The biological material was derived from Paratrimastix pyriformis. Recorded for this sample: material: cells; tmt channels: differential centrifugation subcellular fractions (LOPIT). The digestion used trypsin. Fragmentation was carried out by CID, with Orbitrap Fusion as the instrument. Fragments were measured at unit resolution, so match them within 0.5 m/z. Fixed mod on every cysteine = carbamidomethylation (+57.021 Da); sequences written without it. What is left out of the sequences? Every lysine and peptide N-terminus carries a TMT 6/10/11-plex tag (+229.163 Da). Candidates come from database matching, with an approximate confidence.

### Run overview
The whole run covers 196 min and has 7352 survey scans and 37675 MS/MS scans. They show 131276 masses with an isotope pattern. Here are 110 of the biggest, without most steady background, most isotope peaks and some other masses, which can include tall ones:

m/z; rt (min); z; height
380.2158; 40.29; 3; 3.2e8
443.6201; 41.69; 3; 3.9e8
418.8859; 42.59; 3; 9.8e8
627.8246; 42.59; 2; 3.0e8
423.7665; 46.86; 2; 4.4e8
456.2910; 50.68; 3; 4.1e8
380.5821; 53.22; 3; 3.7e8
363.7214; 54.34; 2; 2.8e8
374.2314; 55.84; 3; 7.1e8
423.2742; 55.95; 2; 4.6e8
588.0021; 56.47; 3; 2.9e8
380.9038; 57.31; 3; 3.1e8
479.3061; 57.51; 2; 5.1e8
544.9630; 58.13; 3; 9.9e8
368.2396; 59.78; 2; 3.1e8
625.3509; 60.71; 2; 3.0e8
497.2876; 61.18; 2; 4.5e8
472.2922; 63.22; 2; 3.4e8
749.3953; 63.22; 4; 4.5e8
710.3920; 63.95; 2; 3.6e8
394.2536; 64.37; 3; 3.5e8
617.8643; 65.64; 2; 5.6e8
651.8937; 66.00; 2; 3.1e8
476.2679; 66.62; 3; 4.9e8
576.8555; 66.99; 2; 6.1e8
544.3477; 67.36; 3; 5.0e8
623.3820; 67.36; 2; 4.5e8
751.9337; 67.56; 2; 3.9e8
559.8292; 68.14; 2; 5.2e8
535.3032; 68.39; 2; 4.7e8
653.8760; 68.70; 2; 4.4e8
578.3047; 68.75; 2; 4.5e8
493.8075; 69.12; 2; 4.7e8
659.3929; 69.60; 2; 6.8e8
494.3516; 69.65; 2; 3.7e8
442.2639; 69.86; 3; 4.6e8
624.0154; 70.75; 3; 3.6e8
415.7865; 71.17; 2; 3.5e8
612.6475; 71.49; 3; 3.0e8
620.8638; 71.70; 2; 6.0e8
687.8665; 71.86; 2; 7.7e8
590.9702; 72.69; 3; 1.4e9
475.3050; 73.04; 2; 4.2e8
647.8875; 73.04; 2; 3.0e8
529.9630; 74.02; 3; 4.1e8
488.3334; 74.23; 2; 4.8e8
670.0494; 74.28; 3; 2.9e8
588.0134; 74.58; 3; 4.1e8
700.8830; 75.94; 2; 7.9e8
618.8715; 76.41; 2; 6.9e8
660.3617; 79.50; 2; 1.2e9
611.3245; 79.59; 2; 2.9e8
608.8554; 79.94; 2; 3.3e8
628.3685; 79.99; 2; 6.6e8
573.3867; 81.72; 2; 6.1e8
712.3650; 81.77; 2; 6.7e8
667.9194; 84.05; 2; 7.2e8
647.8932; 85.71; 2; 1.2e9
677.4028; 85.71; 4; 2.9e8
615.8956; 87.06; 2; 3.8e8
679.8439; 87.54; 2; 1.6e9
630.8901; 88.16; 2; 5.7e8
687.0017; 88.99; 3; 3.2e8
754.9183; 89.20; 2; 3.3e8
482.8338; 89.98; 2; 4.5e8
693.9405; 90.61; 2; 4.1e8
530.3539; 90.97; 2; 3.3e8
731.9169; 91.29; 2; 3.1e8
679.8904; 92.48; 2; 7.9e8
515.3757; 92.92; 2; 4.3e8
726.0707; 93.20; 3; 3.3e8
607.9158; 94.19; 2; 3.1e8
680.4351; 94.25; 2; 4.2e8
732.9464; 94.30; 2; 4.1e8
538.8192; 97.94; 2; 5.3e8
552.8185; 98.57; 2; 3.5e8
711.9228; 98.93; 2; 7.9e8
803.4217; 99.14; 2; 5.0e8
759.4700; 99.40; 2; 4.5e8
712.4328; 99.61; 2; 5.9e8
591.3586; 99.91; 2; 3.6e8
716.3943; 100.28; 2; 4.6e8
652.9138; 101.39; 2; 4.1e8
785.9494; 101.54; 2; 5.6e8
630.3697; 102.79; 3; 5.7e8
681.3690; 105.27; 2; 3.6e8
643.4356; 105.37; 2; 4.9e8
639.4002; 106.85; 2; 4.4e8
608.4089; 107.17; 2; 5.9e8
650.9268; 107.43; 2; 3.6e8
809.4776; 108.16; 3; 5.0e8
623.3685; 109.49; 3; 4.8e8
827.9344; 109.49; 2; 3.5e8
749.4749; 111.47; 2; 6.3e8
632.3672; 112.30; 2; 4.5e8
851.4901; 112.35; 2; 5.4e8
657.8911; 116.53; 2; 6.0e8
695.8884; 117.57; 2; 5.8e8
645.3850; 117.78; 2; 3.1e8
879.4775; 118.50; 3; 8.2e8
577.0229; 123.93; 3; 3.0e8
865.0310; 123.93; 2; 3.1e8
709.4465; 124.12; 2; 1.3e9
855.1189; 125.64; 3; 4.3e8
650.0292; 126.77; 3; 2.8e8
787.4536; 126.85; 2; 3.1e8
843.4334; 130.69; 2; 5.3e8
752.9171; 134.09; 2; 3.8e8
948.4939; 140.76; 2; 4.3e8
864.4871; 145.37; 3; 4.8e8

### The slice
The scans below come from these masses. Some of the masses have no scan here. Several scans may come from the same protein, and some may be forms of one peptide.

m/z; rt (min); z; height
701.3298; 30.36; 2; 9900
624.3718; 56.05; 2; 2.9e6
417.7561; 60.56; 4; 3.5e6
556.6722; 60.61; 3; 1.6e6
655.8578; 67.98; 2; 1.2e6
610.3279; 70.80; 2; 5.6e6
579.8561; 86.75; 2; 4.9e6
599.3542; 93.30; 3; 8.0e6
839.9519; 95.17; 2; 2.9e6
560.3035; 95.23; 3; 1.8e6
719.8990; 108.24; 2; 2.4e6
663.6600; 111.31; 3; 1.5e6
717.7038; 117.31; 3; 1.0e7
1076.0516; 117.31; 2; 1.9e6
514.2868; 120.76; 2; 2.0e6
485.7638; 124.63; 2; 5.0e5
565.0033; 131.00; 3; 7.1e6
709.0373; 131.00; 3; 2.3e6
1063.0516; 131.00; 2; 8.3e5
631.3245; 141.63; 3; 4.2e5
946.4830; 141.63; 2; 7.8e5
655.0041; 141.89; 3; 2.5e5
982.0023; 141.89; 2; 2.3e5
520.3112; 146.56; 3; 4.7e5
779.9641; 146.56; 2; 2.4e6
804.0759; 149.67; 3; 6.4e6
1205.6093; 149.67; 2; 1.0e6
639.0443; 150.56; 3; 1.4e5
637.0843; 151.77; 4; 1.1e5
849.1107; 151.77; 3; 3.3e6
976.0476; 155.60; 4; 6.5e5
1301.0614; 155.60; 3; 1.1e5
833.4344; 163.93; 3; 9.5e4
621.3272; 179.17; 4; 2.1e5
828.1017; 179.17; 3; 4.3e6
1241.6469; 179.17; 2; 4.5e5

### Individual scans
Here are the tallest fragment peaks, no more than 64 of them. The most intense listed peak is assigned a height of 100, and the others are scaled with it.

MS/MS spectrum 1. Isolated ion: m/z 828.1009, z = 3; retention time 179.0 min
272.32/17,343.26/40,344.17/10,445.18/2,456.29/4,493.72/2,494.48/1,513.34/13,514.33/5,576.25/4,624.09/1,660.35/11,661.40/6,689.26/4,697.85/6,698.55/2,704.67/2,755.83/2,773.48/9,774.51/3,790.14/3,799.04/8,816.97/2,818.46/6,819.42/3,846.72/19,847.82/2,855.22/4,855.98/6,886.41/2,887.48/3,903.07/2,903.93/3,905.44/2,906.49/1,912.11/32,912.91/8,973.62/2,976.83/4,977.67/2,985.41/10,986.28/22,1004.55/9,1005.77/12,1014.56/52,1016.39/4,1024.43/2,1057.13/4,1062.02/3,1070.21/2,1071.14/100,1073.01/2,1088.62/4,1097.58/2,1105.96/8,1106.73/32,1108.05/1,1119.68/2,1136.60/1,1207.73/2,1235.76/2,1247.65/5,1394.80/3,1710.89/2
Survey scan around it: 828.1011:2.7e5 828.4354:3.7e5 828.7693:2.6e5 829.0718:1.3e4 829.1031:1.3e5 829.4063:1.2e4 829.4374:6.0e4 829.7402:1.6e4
Fragment assignments:
| m/z | ion |
|---|---|
| 272.32 | y(2) |
| 343.26 | y(3) |
| 456.29 | y(4) |
| 513.34 | y(5) |
| 514.33 | y(5) isotope |
| 576.25 | b(4) |
| 660.35 | y(6) |
| 697.85 | b(11)++ |
| 773.48 | y(7) |
| 774.51 | y(7) isotope |
| 799.04 | b(13)++ |
| 818.46 | b(6) |
| 819.42 | b(6) isotope |
| 846.72 | b(14)-H2O++ |
| 887.48 | b(7)-H2O |
| 903.07 | b(15)-H2O++ |
| 905.44 | b(7) |
| 912.11 | b(15)++ |
| 973.62 | y(9) |
| 985.41 | b(16)++ |
| 1004.55 | b(8) |
| 1088.62 | y(10) |
| 1119.68 | b(9) |
| 1235.76 | y(11) |
| 1247.65 | b(10) |
| 1394.80 | b(11) |
ID: SAGMLESVDQFDSLLFGIAPR, probability 99%

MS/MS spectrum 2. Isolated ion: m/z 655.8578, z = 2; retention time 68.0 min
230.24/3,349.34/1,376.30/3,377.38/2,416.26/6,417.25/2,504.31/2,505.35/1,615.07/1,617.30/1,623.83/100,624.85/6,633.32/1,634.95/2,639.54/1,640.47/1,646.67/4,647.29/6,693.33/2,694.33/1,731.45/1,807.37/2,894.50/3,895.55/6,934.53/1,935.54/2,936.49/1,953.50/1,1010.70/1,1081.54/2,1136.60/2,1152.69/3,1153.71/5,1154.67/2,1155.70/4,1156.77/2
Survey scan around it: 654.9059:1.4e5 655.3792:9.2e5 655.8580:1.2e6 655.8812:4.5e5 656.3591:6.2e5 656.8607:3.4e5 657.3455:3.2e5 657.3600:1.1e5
Fragment assignments:
| m/z | ion |
|---|---|
| 1136.60 | b(8) |
ID: FM[Oxidation]QGVQSIR, probability 65% or none of these, probability 35%

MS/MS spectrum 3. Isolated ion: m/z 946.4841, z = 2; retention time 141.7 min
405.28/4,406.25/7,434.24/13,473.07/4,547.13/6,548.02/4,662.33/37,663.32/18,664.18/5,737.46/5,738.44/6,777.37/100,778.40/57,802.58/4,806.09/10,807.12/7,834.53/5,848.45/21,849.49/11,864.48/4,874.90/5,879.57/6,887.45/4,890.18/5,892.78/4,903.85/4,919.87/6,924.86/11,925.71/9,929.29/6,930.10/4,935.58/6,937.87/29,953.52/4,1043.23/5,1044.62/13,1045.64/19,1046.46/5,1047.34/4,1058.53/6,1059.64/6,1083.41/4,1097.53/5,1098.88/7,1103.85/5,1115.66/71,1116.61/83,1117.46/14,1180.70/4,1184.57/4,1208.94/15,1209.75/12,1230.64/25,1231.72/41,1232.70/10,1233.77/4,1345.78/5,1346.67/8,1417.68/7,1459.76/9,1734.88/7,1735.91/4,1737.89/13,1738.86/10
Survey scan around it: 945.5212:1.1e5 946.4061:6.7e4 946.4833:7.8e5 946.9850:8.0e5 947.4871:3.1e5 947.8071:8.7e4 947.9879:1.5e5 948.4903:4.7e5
Fragment assignments:
| m/z | ion |
|---|---|
| 406.25 | a(2) |
| 434.24 | b(2) |
| 662.33 | b(4) |
| 663.32 | b(4) isotope |
| 777.37 | y(6) or b(5) |
| 834.53 | y(7) |
| 848.45 | b(6) |
| 849.49 | b(6) isotope |
| 1044.62 | y(9) |
| 1058.53 | b(8) |
| 1115.66 | y(10) or b(9) |
| 1184.57 | b(10)-H2O |
| 1230.64 | y(11) |
| 1345.78 | y(12) |
| 1417.68 | b(12)-NH3 |
ID: GFLDDAPLGSMTWPR, probability 99%

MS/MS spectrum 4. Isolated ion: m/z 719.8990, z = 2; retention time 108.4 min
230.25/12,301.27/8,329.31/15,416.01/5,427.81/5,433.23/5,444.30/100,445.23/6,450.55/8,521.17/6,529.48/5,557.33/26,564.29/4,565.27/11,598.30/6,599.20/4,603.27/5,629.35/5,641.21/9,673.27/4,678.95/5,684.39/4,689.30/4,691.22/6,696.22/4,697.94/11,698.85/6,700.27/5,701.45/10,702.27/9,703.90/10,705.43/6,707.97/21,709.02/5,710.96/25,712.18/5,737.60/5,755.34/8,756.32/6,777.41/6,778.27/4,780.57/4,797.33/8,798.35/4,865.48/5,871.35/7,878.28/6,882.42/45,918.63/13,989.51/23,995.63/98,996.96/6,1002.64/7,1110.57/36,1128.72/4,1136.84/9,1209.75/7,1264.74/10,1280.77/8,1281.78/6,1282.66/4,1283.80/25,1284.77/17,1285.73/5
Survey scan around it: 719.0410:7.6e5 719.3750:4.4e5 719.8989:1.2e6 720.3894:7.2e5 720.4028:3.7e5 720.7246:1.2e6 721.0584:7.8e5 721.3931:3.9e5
Fragment assignments:
| m/z | ion |
|---|---|
| 301.27 | a(1) |
| 329.31 | b(1) |
| 444.30 | b(2) |
| 445.23 | b(2) isotope |
| 450.55 | y(3) |
| 521.17 | y(4) |
| 529.48 | a(3) |
| 557.33 | b(3) |
| 684.39 | y(5) |
| 710.96 | p-H2O++ |
| 737.60 | b(5)-H2O |
| 755.34 | b(5) |
| 865.48 | y(7)-NH3 |
| 882.42 | y(7) |
| 918.63 | b(6) |
| 989.51 | b(7) |
| 995.63 | y(8) |
| 1110.57 | y(9) |
| 1136.84 | b(8) |
| 1264.74 | b(9) |
ID: VDLPTYAFQR, probability 99%

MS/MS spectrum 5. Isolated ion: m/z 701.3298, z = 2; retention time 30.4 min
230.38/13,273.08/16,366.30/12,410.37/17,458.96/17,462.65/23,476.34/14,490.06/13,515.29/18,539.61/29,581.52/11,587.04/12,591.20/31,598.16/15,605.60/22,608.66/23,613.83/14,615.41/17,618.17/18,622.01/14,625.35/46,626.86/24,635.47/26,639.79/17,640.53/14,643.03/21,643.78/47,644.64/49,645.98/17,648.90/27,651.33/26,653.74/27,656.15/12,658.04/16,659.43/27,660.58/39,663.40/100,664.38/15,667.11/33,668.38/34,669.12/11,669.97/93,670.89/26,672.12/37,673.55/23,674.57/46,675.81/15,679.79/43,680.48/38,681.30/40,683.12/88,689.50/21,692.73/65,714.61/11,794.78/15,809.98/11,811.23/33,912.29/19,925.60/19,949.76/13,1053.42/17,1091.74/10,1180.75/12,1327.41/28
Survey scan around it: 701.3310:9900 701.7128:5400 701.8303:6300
Fragment assignments: no ion series assigned
ID: no peptide assigned

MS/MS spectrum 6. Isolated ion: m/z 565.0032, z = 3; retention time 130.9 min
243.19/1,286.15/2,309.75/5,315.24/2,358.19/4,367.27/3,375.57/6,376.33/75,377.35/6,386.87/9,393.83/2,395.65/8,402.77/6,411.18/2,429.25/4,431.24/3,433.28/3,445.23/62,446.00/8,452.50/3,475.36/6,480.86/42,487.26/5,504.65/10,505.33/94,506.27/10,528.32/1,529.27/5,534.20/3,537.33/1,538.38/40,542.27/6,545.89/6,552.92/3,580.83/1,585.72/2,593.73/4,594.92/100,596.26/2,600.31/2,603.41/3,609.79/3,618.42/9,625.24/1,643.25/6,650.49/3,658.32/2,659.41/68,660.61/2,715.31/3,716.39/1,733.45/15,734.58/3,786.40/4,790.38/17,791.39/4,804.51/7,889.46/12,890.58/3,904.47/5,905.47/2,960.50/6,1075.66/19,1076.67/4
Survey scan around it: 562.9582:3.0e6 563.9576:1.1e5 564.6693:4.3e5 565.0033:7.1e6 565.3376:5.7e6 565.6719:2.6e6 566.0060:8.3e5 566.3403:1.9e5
Fragment assignments:
| m/z | ion |
|---|---|
| 309.75 | y(3)++ |
| 358.19 | b(1) |
| 367.27 | y(4)++ |
| 376.33 | y(1) |
| 377.35 | y(1) isotope |
| 386.87 | b(5)-H2O++ |
| 402.77 | y(5)++ |
| 445.23 | b(6)++ |
| 452.50 | y(6)++ |
| 480.86 | b(7)++ |
| 487.26 | y(2)-H2O |
| 505.33 | y(2) |
| 506.27 | y(2) isotope |
| 529.27 | b(8)-H2O++ |
| 538.38 | b(8)++ |
| 542.27 | b(3) |
| 594.92 | b(9)++ |
| 618.42 | y(3) |
| 650.49 | b(10)-H2O++ |
| 659.41 | b(10)++ |
| 733.45 | y(4) |
| 734.58 | y(4) isotope |
| 790.38 | b(5) |
| 791.39 | b(5) isotope |
| 804.51 | y(5) |
| 889.46 | b(6) |
| 890.58 | b(6) isotope |
| 960.50 | b(7) |
| 1075.66 | b(8) |
| 1076.67 | b(8) isotope |
ID: QLATFVADLEK, probability 99%

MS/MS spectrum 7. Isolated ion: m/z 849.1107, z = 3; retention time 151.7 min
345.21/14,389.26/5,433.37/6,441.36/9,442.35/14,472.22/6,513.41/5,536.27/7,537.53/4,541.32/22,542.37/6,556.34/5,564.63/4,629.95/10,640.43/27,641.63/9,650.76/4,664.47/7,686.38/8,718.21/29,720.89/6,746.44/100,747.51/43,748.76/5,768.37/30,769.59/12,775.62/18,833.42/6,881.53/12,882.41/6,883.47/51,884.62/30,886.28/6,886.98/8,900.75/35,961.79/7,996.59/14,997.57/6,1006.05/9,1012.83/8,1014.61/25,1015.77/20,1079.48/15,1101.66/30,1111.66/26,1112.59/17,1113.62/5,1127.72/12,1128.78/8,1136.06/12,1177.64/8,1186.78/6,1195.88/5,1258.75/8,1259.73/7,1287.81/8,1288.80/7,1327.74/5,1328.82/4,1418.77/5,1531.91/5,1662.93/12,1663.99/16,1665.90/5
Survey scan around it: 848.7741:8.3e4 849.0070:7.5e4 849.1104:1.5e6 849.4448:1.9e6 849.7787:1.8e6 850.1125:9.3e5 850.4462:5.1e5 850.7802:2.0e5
Fragment assignments:
| m/z | ion |
|---|---|
| 345.21 | b(1) |
| 389.26 | y(3) |
| 441.36 | b(6)++ |
| 442.35 | b(2) or y(7)++ |
| 513.41 | a(3) |
| 536.27 | y(4) |
| 541.32 | b(3) |
| 542.37 | b(3) isotope |
| 564.63 | y(9)++ |
| 629.95 | b(9)++ |
| 640.43 | b(4) |
| 641.63 | b(4) isotope |
| 718.21 | y(11)++ |
| 746.44 | y(6) |
| 747.51 | y(6) isotope |
| 768.37 | b(5) |
| 775.62 | y(12)++ |
| 881.53 | b(6) |
| 882.41 | b(6) isotope |
| 883.47 | y(7) |
| 884.62 | y(7) isotope |
| 900.75 | b(13)++ |
| 996.59 | b(7) or y(8)-H2O |
| 1014.61 | y(8) |
| 1015.77 | y(8) isotope |
| 1079.48 | b(16)++ |
| 1111.66 | b(8) |
| 1112.59 | b(8) isotope |
| 1127.72 | y(9) |
| 1128.78 | y(9) isotope |
| 1136.06 | b(17)++ |
| 1258.75 | b(9) |
| 1259.73 | b(9) isotope |
| 1287.81 | y(10) |
| 1288.80 | y(10) isotope |
| 1418.77 | b(10) |
| 1662.93 | b(12) |
ID: DPVVQIDDFCLMHPLFLTR, probability 99%

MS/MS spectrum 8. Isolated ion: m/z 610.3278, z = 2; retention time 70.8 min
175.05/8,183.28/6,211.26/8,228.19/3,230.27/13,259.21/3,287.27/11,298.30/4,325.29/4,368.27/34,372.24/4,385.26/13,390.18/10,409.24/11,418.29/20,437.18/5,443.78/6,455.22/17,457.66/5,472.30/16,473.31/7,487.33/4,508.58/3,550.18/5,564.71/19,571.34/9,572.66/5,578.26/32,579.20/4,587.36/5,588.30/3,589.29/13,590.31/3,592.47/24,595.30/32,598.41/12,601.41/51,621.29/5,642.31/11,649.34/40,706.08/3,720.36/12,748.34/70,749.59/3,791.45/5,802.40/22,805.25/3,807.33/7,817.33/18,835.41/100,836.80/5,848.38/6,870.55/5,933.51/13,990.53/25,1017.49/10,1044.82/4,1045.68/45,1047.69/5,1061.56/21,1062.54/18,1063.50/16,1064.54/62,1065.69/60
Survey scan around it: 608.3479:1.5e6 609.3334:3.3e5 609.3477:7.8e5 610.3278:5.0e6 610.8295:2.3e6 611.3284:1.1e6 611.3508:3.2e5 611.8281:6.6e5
Fragment assignments:
| m/z | ion |
|---|---|
| 175.05 | y(1) |
| 259.21 | a(1) |
| 287.27 | b(1) |
| 368.27 | y(3)-NH3 |
| 385.26 | y(3) |
| 390.18 | a(2) |
| 418.29 | b(2) |
| 455.22 | y(4)-NH3 |
| 472.30 | y(4) |
| 473.31 | y(4) isotope |
| 550.18 | a(3) |
| 571.34 | y(5) |
| 578.26 | b(3) |
| 579.20 | b(3) isotope |
| 601.41 | p-H2O++ |
| 621.29 | a(4) |
| 642.31 | y(6) |
| 649.34 | b(4) |
| 720.36 | a(5) |
| 748.34 | b(5) |
| 802.40 | y(7) |
| 817.33 | b(6)-H2O |
| 835.41 | b(6) |
| 933.51 | y(8) |
| 1045.68 | b(8) |
ID: GMCAVSPIR, probability 99%

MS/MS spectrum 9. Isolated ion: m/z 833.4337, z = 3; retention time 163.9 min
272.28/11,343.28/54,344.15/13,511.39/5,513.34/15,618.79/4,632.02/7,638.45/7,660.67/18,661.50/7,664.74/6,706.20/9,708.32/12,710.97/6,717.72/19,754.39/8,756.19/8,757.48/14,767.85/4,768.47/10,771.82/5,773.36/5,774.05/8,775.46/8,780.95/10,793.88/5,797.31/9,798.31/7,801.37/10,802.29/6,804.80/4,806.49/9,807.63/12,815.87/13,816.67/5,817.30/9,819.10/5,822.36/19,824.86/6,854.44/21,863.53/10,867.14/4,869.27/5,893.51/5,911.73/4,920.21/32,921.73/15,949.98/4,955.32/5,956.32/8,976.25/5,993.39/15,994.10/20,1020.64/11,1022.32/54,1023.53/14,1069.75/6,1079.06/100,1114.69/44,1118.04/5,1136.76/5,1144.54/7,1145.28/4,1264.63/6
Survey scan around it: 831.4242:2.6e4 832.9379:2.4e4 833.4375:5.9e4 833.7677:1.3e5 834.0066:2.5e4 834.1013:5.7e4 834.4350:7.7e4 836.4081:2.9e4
Compared with scan 1, the neutral mass is about 16.00 Da heavier. Shared peaks include scan 1's y(2), y(3) and y(5). Shifted by that mass, divided by the ion's charge: that scan's b(8) to 1020.64, b(11)++ to 706.20, b(15)++ to 920.21, b(16)++ to 993.39.
Fragment assignments:
| m/z | ion |
|---|---|
| 272.28 | y(2) |
| 343.28 | y(3) |
| 513.34 | y(5) |
| 706.20 | b(11)++ |
| 754.39 | b(12)-H2O++ |
| 806.49 | a(6) |
| 854.44 | b(14)-H2O++ |
| 863.53 | b(14)++ |
| 893.51 | a(7) |
| 920.21 | b(15)++ |
| 993.39 | b(16)++ |
| 1020.64 | b(8) |
| 1022.32 | b(17)++ |
| 1069.75 | b(18)-H2O++ |
ID: SAGM[Oxidation]LESVDQFDSLLFGIAPR, probability 90%

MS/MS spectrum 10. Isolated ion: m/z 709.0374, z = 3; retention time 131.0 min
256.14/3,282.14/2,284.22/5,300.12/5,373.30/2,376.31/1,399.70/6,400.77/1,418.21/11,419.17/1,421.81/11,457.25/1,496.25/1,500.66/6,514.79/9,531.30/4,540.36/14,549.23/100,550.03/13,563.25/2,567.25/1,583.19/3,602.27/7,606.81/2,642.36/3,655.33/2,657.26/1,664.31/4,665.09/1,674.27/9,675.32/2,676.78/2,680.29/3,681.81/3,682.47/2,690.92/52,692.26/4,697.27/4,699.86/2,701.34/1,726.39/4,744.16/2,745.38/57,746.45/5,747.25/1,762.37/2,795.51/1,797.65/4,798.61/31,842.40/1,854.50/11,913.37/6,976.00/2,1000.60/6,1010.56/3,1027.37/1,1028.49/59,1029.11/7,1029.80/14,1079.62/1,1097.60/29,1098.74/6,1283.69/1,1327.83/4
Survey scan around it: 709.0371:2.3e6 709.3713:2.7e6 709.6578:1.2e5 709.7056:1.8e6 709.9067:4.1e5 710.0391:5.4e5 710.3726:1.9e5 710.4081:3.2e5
Fragment assignments:
| m/z | ion |
|---|---|
| 399.70 | y(7)++ |
| 418.21 | y(3) |
| 419.17 | y(3) isotope |
| 421.81 | b(6)++ |
| 500.66 | y(9)++ |
| 514.79 | b(7)++ |
| 531.30 | y(4) |
| 540.36 | y(10)-H2O++ |
| 549.23 | y(10)++ |
| 602.27 | y(5) |
| 642.36 | y(11)++ |
| 655.33 | b(10)-H2O++ |
| 664.31 | b(10)++ |
| 674.27 | b(4) |
| 675.32 | b(4) isotope |
| 681.81 | y(12)-H2O++ |
| 690.92 | y(12)++ |
| 726.39 | y(13)++ |
| 745.38 | b(5) |
| 746.45 | b(5) isotope |
| 762.37 | b(12)++ |
| 798.61 | y(7) |
| 854.50 | b(14)++ |
| 913.37 | y(8) |
| 1010.56 | b(7)-H2O |
| 1028.49 | b(7) |
| 1097.60 | y(10) |
| 1098.74 | y(10) isotope |
| 1283.69 | y(11) |
ID: AMLEAPWPSDPVALNER, probability 99%

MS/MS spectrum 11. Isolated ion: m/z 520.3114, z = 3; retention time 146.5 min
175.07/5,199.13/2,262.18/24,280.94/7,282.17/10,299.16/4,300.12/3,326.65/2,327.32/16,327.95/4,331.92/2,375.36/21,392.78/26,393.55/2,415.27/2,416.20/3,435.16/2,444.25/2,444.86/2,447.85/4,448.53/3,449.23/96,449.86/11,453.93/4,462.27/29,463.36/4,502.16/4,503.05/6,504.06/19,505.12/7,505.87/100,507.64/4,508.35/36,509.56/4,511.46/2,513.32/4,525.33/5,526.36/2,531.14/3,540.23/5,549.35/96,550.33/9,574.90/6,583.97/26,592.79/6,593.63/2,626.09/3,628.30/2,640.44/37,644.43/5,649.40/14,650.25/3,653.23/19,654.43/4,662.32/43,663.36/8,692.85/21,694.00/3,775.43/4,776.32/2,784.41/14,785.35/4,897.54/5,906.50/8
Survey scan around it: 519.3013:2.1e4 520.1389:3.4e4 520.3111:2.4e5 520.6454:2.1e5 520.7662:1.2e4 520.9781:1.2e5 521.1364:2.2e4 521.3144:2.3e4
Fragment assignments:
| m/z | ion |
|---|---|
| 175.07 | y(1) |
| 262.18 | y(2) |
| 327.32 | b(4)++ |
| 375.36 | y(3) |
| 392.78 | b(5)++ |
| 444.25 | y(4)-H2O |
| 449.23 | b(6)++ |
| 453.93 | y(8)++ |
| 462.27 | y(4) |
| 463.36 | y(4) isotope |
| 505.87 | b(7)++ |
| 525.33 | b(3) |
| 526.36 | b(3) isotope |
| 549.35 | y(5) |
| 550.33 | y(5) isotope |
| 583.97 | b(9)-H2O++ |
| 640.44 | b(10)-H2O++ |
| 649.40 | b(10)++ |
| 662.32 | y(6) |
| 663.36 | y(6) isotope |
| 692.85 | b(11)++ |
| 775.43 | y(7) |
| 776.32 | y(7) isotope |
| 784.41 | b(5) |
| 785.35 | b(5) isotope |
| 897.54 | b(6) |
| 906.50 | y(8) |
ID: VPVQMILSSLSR, probability 99%

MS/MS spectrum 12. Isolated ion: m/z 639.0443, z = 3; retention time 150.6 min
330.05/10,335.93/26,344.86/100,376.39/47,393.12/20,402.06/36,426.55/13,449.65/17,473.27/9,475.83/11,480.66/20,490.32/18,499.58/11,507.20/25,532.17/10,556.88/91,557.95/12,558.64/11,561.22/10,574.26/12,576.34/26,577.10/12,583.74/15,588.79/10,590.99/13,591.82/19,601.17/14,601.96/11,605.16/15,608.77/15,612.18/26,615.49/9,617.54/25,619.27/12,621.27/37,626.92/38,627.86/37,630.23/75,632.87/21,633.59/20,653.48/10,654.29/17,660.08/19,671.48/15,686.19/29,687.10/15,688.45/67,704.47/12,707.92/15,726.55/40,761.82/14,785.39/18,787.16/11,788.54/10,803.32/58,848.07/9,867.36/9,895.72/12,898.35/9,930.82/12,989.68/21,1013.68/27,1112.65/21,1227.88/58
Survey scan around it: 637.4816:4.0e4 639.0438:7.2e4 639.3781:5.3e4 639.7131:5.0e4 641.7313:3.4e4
Fragment assignments:
| m/z | ion |
|---|---|
| 344.86 | y(4)++ |
| 376.39 | y(1) |
| 490.32 | y(2) |
| 556.88 | b(8)++ |
| 688.45 | y(4) |
| 785.39 | b(5) or y(5)-H2O |
| 787.16 | y(12)++ |
| 803.32 | y(5) |
| 1013.68 | b(7) |
| 1112.65 | b(8) |
| 1227.88 | b(9) |
ID: LLTDILDVDPTNK, probability 99%

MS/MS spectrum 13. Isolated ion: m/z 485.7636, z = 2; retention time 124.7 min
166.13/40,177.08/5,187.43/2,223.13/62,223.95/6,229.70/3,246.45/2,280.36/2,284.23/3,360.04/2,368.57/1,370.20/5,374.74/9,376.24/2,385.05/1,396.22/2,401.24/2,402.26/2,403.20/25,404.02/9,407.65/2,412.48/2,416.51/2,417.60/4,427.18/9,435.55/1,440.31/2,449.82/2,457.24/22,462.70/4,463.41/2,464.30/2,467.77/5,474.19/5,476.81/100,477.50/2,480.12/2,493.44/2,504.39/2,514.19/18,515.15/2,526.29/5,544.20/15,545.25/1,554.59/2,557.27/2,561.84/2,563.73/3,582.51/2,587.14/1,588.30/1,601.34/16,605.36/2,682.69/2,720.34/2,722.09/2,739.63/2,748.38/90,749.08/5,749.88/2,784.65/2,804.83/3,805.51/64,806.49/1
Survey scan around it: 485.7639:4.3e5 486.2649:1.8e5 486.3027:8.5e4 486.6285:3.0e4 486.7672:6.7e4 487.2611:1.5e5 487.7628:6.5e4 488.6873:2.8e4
Fragment assignments:
| m/z | ion |
|---|---|
| 166.13 | y(1) |
| 223.13 | y(2) |
| 370.20 | y(3) |
| 427.18 | y(4) |
| 457.24 | b(3) |
| 476.81 | p-H2O++ |
| 514.19 | y(5) |
| 515.15 | y(5) isotope |
| 526.29 | b(4)-H2O |
| 544.20 | b(4) |
| 545.25 | b(4) isotope |
| 601.34 | b(5) |
| 748.38 | b(6) |
| 805.51 | b(7) |
| 806.49 | b(7) isotope |
ID: AGVSGFGF, probability 99%

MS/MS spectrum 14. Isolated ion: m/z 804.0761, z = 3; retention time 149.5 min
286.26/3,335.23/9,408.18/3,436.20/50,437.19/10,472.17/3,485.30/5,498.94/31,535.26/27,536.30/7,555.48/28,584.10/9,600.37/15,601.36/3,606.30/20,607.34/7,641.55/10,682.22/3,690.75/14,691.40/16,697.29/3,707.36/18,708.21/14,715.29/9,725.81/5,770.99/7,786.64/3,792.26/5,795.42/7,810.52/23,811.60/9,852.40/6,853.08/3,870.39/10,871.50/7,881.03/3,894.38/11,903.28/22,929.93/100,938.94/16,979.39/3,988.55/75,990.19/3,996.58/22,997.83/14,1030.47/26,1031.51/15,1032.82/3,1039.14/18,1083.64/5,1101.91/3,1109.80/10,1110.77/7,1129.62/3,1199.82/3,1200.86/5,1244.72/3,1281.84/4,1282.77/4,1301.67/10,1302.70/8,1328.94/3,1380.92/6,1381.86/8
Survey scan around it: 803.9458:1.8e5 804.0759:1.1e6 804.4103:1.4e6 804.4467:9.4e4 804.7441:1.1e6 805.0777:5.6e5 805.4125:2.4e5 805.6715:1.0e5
Fragment assignments:
| m/z | ion |
|---|---|
| 335.23 | y(2) |
| 436.20 | y(3) |
| 437.19 | y(3) isotope |
| 485.30 | b(3) |
| 498.94 | b(7)++ |
| 535.26 | y(4) |
| 536.30 | y(4) isotope |
| 555.48 | b(8)++ |
| 584.10 | b(9)++ |
| 600.37 | b(4) |
| 601.36 | b(4) isotope |
| 606.30 | y(5) |
| 607.34 | y(5) isotope |
| 641.55 | b(10)++ |
| 690.75 | b(11)++ |
| 697.29 | b(5) |
| 707.36 | y(6) |
| 770.99 | b(12)++ |
| 810.52 | b(6) |
| 811.60 | b(6) isotope |
| 870.39 | y(7) |
| 871.50 | y(7) isotope |
| 903.28 | b(14)++ |
| 929.93 | b(15)-H2O++ |
| 938.94 | b(15)++ |
| 996.58 | b(7) |
| 1030.47 | y(8) |
| 1031.51 | y(8) isotope |
| 1109.80 | b(8) or b(18)-H2O++ |
| 1129.62 | y(9) |
| 1281.84 | b(10) |
| 1301.67 | y(11) |
| 1302.70 | y(11) isotope |
| 1380.92 | b(11) |
ID: AALDPLWLGDVCYTAVTCR, probability 99%

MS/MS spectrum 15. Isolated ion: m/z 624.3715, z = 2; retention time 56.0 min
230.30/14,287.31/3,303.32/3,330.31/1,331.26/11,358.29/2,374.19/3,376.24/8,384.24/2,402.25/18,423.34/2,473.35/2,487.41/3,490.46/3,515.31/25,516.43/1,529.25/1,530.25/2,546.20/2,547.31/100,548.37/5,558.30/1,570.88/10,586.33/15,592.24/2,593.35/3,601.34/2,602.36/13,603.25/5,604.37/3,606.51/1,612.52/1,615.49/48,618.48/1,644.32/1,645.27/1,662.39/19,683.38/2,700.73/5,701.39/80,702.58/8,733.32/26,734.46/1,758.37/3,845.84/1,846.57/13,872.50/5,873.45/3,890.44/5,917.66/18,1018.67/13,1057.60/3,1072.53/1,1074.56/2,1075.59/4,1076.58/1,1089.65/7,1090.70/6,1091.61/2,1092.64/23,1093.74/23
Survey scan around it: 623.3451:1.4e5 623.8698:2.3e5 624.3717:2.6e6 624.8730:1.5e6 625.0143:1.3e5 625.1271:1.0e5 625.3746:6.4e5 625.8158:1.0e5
Fragment assignments:
| m/z | ion |
|---|---|
| 303.32 | a(1) |
| 331.26 | b(1) |
| 374.19 | a(2) |
| 376.24 | y(1) |
| 384.24 | b(2)-H2O |
| 402.25 | b(2) |
| 487.41 | a(3) |
| 490.46 | y(2) |
| 515.31 | b(3) |
| 516.43 | b(3) isotope |
| 547.31 | y(3) |
| 548.37 | y(3) isotope |
| 586.33 | b(4) |
| 615.49 | p-H2O++ |
| 662.39 | y(4) |
| 683.38 | b(5)-H2O |
| 701.39 | b(5) |
| 702.58 | b(5) isotope |
| 733.32 | y(5) |
| 734.46 | y(5) isotope |
| 758.37 | b(6) |
| 846.57 | y(6) |
| 872.50 | b(7) |
| 873.45 | b(7) isotope |
| 917.66 | y(7) |
ID: TALADGNK, probability 99%

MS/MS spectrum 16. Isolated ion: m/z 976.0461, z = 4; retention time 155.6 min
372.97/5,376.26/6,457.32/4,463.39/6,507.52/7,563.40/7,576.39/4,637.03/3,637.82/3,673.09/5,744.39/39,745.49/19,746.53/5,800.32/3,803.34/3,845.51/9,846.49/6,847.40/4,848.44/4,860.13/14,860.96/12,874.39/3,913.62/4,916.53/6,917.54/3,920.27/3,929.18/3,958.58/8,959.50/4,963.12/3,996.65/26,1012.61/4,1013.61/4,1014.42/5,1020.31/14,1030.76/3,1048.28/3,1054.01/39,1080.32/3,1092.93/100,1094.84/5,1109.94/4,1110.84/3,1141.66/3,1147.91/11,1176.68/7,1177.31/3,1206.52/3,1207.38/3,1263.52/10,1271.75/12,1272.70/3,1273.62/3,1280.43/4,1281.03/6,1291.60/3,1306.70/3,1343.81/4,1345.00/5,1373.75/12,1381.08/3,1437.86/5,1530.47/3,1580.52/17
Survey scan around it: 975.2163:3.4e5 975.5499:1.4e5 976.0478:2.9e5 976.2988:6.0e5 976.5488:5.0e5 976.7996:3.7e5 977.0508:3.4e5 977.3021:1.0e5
Fragment assignments:
| m/z | ion |
|---|---|
| 376.26 | y(1) |
| 463.39 | y(2) |
| 576.39 | y(3) |
| 744.39 | y(5) |
| 745.49 | y(5) isotope |
| 800.32 | b(6) |
| 845.51 | y(6) |
| 860.13 | y(14)++ |
| 916.53 | y(7) |
| 917.54 | y(7) isotope |
| 1343.81 | b(11) |
ID: AGQDQALVIFAPSSEVALRPMLGYQLATPALSK, probability 90%

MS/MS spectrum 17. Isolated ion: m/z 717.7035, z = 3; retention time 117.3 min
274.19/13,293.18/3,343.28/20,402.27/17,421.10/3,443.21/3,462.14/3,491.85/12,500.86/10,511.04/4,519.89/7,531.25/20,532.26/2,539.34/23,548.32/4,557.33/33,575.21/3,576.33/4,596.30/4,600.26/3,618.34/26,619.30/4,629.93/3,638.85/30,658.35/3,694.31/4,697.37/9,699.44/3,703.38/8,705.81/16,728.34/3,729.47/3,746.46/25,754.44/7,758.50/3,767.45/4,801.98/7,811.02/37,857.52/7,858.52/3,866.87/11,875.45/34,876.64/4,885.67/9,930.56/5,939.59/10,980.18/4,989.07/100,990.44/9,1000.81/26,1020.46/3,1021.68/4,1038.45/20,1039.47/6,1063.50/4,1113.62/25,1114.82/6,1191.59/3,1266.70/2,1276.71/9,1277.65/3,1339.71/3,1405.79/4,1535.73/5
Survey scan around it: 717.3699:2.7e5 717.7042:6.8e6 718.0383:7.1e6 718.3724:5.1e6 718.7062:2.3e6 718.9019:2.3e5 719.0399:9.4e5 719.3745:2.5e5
Fragment assignments:
| m/z | ion |
|---|---|
| 274.19 | y(2) |
| 343.28 | b(1) |
| 402.27 | y(3) |
| 491.85 | b(8)-H2O++ |
| 500.86 | b(8)++ |
| 519.89 | y(8)++ |
| 531.25 | y(4) |
| 532.26 | y(4) isotope |
| 539.34 | b(3) |
| 548.32 | b(9)-H2O++ |
| 557.33 | b(9)++ |
| 576.33 | y(9)++ |
| 596.30 | b(4) |
| 600.26 | y(5)-H2O |
| 618.34 | y(5) |
| 619.30 | y(5) isotope |
| 629.93 | b(10)-H2O++ |
| 638.85 | b(10)++ |
| 697.37 | b(5) |
| 699.44 | y(11)++ |
| 703.38 | b(11)++ |
| 746.46 | y(6) |
| 754.44 | b(6) |
| 758.50 | b(12)-H2O++ |
| 767.45 | b(12)++ |
| 801.98 | b(13)-H2O++ |
| 811.02 | b(13)++ |
| 875.45 | y(7) |
| 876.64 | y(7) isotope |
| 885.67 | b(7) |
| 930.56 | b(15)-H2O++ |
| 939.59 | b(15)++ |
| 980.18 | b(16)-H2O++ |
| 989.07 | b(16)++ |
| 1020.46 | y(8)-H2O |
| 1038.45 | y(8) |
| 1039.47 | y(8) isotope |
| 1113.62 | b(9) |
| 1114.82 | b(9) isotope |
| 1266.70 | y(10) |
| 1276.71 | b(10) |
| 1277.65 | b(10) isotope |
| 1405.79 | b(11) |
ID: LPVGTGMDLYEQSEQVR, probability 99%

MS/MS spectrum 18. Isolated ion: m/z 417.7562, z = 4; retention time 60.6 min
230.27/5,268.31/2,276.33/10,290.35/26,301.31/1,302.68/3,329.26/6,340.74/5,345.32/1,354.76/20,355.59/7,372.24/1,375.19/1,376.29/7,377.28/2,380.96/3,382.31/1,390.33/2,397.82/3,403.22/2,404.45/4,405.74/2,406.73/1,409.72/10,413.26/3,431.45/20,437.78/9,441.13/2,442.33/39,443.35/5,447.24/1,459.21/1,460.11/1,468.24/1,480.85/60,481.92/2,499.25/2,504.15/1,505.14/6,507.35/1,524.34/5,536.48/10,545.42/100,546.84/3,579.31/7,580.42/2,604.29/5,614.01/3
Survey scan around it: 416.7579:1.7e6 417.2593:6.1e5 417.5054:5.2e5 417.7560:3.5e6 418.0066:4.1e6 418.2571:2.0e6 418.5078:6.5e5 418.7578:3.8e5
Fragment assignments:
| m/z | ion |
|---|---|
| 290.35 | b(3)++ |
| 329.26 | b(1) |
| 354.76 | b(4)++ |
| 376.29 | y(1) |
| 377.28 | y(1) isotope |
| 404.45 | b(5)++ |
| 409.72 | y(8)+++ |
| 431.45 | y(5)++ |
| 442.33 | b(2) |
| 443.35 | b(2) isotope |
| 480.85 | y(6)++ |
| 536.48 | y(7)-H2O++ |
| 545.42 | y(7)++ |
| 579.31 | b(3) |
| 580.42 | b(3) isotope |
| 604.29 | y(3) |
| 614.01 | y(8)++ |
ID: VLHEVTRPMK, probability 99%

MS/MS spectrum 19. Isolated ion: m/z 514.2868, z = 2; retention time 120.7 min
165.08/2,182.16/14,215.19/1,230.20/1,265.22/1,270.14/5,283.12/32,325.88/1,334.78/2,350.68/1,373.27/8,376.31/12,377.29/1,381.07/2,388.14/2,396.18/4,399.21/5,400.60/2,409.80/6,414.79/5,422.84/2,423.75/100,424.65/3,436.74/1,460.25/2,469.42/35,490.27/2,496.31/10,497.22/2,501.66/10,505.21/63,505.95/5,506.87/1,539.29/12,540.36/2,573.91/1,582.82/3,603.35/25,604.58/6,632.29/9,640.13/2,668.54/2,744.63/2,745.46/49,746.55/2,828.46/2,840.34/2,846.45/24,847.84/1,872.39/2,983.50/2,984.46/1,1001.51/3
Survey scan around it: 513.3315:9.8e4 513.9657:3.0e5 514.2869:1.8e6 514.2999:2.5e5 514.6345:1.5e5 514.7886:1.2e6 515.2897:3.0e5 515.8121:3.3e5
Fragment assignments:
| m/z | ion |
|---|---|
| 182.16 | y(1) |
| 283.12 | y(2) |
| 388.14 | b(2) |
| 396.18 | y(3) |
| 505.21 | p-H2O++ |
| 632.29 | b(4) |
| 745.46 | b(5) |
| 746.55 | b(5) isotope |
| 846.45 | b(6) |
ID: ASPFLTY, probability 95%

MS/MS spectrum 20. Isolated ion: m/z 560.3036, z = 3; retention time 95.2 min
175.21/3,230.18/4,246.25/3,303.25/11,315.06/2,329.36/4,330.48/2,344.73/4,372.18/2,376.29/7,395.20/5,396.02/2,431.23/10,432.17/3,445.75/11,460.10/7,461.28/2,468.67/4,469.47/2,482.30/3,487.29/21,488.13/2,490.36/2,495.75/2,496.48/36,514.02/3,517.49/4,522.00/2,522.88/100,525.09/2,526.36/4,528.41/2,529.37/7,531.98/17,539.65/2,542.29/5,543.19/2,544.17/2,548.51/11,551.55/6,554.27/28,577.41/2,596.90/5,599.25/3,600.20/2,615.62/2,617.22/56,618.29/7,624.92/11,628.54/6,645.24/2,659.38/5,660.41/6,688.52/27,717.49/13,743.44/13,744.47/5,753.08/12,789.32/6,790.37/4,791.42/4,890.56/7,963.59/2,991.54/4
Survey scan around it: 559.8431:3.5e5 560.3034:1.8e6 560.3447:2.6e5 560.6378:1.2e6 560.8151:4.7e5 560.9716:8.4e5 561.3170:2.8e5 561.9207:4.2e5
Fragment assignments:
| m/z | ion |
|---|---|
| 175.21 | y(1) |
| 246.25 | y(2) |
| 303.25 | y(3) or a(1) |
| 344.73 | y(7)++ |
| 395.20 | y(8)++ |
| 431.23 | y(4) |
| 432.17 | y(4) isotope |
| 445.75 | b(6)++ |
| 468.67 | y(9)++ |
| 487.29 | b(7)-H2O++ |
| 496.48 | b(7)++ |
| 522.88 | b(8)-H2O++ |
| 526.36 | y(10)++ |
| 529.37 | b(3) |
| 531.98 | b(8)++ |
| 542.29 | y(5)-H2O |
| 543.19 | y(5)-H2O isotope |
| 554.27 | p-H2O+++ |
| 617.22 | y(6) |
| 618.29 | y(6) isotope |
| 624.92 | b(10)++ |
| 628.54 | b(4) |
| 688.52 | y(7) |
| 717.49 | b(12)++ |
| 743.44 | b(5) |
| 744.47 | b(5) isotope |
| 753.08 | b(13)++ |
| 789.32 | y(8) |
| 890.56 | b(6) |
| 991.54 | b(7) |
ID: TVVVDFTAGEQGAR, probability 99%

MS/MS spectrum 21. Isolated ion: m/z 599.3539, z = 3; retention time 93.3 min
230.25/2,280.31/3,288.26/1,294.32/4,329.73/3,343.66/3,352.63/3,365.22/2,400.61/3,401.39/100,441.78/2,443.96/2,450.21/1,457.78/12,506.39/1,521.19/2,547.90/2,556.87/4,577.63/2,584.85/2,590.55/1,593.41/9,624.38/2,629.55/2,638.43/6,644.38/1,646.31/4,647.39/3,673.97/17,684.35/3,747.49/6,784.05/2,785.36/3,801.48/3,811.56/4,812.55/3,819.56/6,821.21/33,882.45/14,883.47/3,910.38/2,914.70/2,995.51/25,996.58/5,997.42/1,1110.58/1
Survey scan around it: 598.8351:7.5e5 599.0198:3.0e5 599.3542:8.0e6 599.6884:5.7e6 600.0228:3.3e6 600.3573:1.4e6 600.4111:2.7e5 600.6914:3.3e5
Compared with scan 4, this peptide measures about 357.26 Da heavier. The peaks in common include scan 4's y(3), y(5), y(7), y(8) and y(9). Moved by the same mass: that scan's b(2) to 801.48 (b(3) here), b(3) to 914.70 (b(4) here).
Fragment assignments:
| m/z | ion |
|---|---|
| 294.32 | b(1)++ |
| 343.66 | b(2)++ |
| 401.39 | b(3)++ |
| 441.78 | y(7)++ |
| 450.21 | y(3) |
| 457.78 | b(4)++ |
| 556.87 | b(6)++ |
| 593.41 | p-H2O+++ |
| 638.43 | b(7)++ |
| 673.97 | b(8)++ |
| 684.35 | y(5) |
| 747.49 | b(9)++ |
| 785.36 | y(6) |
| 801.48 | b(3) |
| 811.56 | b(10)++ |
| 882.45 | y(7) |
| 883.47 | y(7) isotope |
| 914.70 | b(4) |
| 995.51 | y(8) |
| 996.58 | y(8) isotope |
| 1110.58 | y(9) |
ID: KVDLPTYAFQR, probability 99%

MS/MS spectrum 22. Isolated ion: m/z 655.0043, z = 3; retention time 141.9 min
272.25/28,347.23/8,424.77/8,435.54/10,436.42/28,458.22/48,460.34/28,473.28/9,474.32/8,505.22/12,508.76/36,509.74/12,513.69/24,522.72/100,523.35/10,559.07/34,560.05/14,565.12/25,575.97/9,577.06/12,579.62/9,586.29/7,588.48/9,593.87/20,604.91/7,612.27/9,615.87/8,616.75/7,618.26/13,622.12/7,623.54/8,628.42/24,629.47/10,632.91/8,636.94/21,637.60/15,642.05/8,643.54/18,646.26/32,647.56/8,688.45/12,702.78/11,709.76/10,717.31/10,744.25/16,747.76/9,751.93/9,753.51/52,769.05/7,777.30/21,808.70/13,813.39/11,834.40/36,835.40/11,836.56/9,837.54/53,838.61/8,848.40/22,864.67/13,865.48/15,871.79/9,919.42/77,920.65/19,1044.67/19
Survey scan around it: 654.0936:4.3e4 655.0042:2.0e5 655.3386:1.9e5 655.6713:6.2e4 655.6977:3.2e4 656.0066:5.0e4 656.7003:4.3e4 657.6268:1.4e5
Compared with scan 3, the neutral mass is about 71.04 Da heavier. Shared peaks include scan 3's y(7). Moved by the same mass: that scan's b(2) to 505.22 (b(3) here), b(6) to 919.42 (b(7) here).
Fragment assignments:
| m/z | ion |
|---|---|
| 272.25 | y(2) |
| 458.22 | y(3) |
| 505.22 | b(3) |
| 508.76 | b(8)++ |
| 522.72 | y(9)++ |
| 593.87 | b(10)++ |
| 615.87 | y(11)++ |
| 618.26 | b(4) |
| 628.42 | b(11)-H2O++ |
| 637.60 | b(11)++ |
| 702.78 | b(12)++ |
| 753.51 | b(13)++ |
| 777.30 | y(6) |
| 834.40 | y(7) |
| 835.40 | y(7) isotope |
| 837.54 | b(14)-H2O++ |
| 848.40 | b(6) |
| 919.42 | b(7) |
ID: AGFLDDAPLGSMTWPR, probability 99%

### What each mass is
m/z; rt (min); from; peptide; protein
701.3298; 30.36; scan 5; unassigned; -
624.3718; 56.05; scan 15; TALADGNK; Narbonolide/10-deoxymethynolide synthase PikA1 (A0ABQ8U9J5)
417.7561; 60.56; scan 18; VLHEVTRPMK; Narbonolide/10-deoxymethynolide synthase PikA1 (A0ABQ8U9J5)
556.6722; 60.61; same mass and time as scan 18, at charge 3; VLHEVTRPMK; Narbonolide/10-deoxymethynolide synthase PikA1 (A0ABQ8U9J5)
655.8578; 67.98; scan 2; FM[Oxidation]QGVQSIR (uncertain); Narbonolide/10-deoxymethynolide synthase PikA1 (A0ABQ8U9J5), if the peptide is right
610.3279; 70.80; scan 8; GMCAVSPIR; Narbonolide/10-deoxymethynolide synthase PikA1 (A0ABQ8U9J5)
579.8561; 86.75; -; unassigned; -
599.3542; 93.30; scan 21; KVDLPTYAFQR; Narbonolide/10-deoxymethynolide synthase PikA1 (A0ABQ8U9J5)
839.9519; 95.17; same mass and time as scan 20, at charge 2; TVVVDFTAGEQGAR; Narbonolide/10-deoxymethynolide synthase PikA1 (A0ABQ8U9J5)
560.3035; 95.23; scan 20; TVVVDFTAGEQGAR; Narbonolide/10-deoxymethynolide synthase PikA1 (A0ABQ8U9J5)
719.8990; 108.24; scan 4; VDLPTYAFQR; Narbonolide/10-deoxymethynolide synthase PikA1 (A0ABQ8U9J5)
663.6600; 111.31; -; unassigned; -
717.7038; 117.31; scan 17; LPVGTGMDLYEQSEQVR; Narbonolide/10-deoxymethynolide synthase PikA1 (A0ABQ8U9J5)
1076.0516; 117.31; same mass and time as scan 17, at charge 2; LPVGTGMDLYEQSEQVR; Narbonolide/10-deoxymethynolide synthase PikA1 (A0ABQ8U9J5)
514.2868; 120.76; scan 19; ASPFLTY; Narbonolide/10-deoxymethynolide synthase PikA1 (A0ABQ8U9J5)
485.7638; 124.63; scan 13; AGVSGFGF; Narbonolide/10-deoxymethynolide synthase PikA1 (A0ABQ8U9J5)
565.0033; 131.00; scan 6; QLATFVADLEK; Narbonolide/10-deoxymethynolide synthase PikA1 (A0ABQ8U9J5)
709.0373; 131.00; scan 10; AMLEAPWPSDPVALNER; Narbonolide/10-deoxymethynolide synthase PikA1 (A0ABQ8U9J5)
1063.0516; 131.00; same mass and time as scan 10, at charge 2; AMLEAPWPSDPVALNER; Narbonolide/10-deoxymethynolide synthase PikA1 (A0ABQ8U9J5)
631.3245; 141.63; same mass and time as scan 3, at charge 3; GFLDDAPLGSMTWPR; Narbonolide/10-deoxymethynolide synthase PikA1 (A0ABQ8U9J5)
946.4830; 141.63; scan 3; GFLDDAPLGSMTWPR; Narbonolide/10-deoxymethynolide synthase PikA1 (A0ABQ8U9J5)
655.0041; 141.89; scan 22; AGFLDDAPLGSMTWPR; Narbonolide/10-deoxymethynolide synthase PikA1 (A0ABQ8U9J5)
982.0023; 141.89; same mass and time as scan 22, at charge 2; AGFLDDAPLGSMTWPR; Narbonolide/10-deoxymethynolide synthase PikA1 (A0ABQ8U9J5)
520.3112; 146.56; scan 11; VPVQMILSSLSR; Narbonolide/10-deoxymethynolide synthase PikA1 (A0ABQ8U9J5)
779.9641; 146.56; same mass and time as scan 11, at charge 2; VPVQMILSSLSR; Narbonolide/10-deoxymethynolide synthase PikA1 (A0ABQ8U9J5)
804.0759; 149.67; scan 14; AALDPLWLGDVCYTAVTCR; Narbonolide/10-deoxymethynolide synthase PikA1 (A0ABQ8U9J5)
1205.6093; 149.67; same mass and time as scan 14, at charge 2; AALDPLWLGDVCYTAVTCR; Narbonolide/10-deoxymethynolide synthase PikA1 (A0ABQ8U9J5)
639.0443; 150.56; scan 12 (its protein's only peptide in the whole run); LLTDILDVDPTNK; F-box domain-containing protein (A0ABQ8UTD8) (rests on one peptide)
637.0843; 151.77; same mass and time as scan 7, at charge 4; DPVVQIDDFCLMHPLFLTR; Narbonolide/10-deoxymethynolide synthase PikA1 (A0ABQ8U9J5)
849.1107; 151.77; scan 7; DPVVQIDDFCLMHPLFLTR; Narbonolide/10-deoxymethynolide synthase PikA1 (A0ABQ8U9J5)
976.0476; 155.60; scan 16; AGQDQALVIFAPSSEVALRPMLGYQLATPALSK; Narbonolide/10-deoxymethynolide synthase PikA1 (A0ABQ8U9J5)
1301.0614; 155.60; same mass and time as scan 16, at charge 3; AGQDQALVIFAPSSEVALRPMLGYQLATPALSK; Narbonolide/10-deoxymethynolide synthase PikA1 (A0ABQ8U9J5)
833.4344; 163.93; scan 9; SAGM[Oxidation]LESVDQFDSLLFGIAPR; Narbonolide/10-deoxymethynolide synthase PikA1 (A0ABQ8U9J5)
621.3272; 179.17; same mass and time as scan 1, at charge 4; SAGMLESVDQFDSLLFGIAPR; Narbonolide/10-deoxymethynolide synthase PikA1 (A0ABQ8U9J5)
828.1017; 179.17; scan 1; SAGMLESVDQFDSLLFGIAPR; Narbonolide/10-deoxymethynolide synthase PikA1 (A0ABQ8U9J5)
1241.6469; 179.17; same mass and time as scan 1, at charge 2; SAGMLESVDQFDSLLFGIAPR; Narbonolide/10-deoxymethynolide synthase PikA1 (A0ABQ8U9J5)

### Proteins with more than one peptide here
- Scans 1, 3, 4, 6, 7, 8, 9, 10, 11, 13, 14, 15, 16, 17, 18, 19, 20, 21 and 22: 18 peptides of Narbonolide/10-deoxymethynolide synthase PikA1 (PAPYR_8948, A0ABQ8U9J5). These scans cover residues 13395-13401, 13709-13729, 13898-13905, 14057-14064, 14128-14146, 14166-14176, 14546-14556, 14635-14653, 14657-14668, 14911-14943, 15253-15268, 15282-15291, 15725-15741, 15769-15782, 15903-15911 and 16071-16087 of its 17079 residues. Scan 2 may belong here too.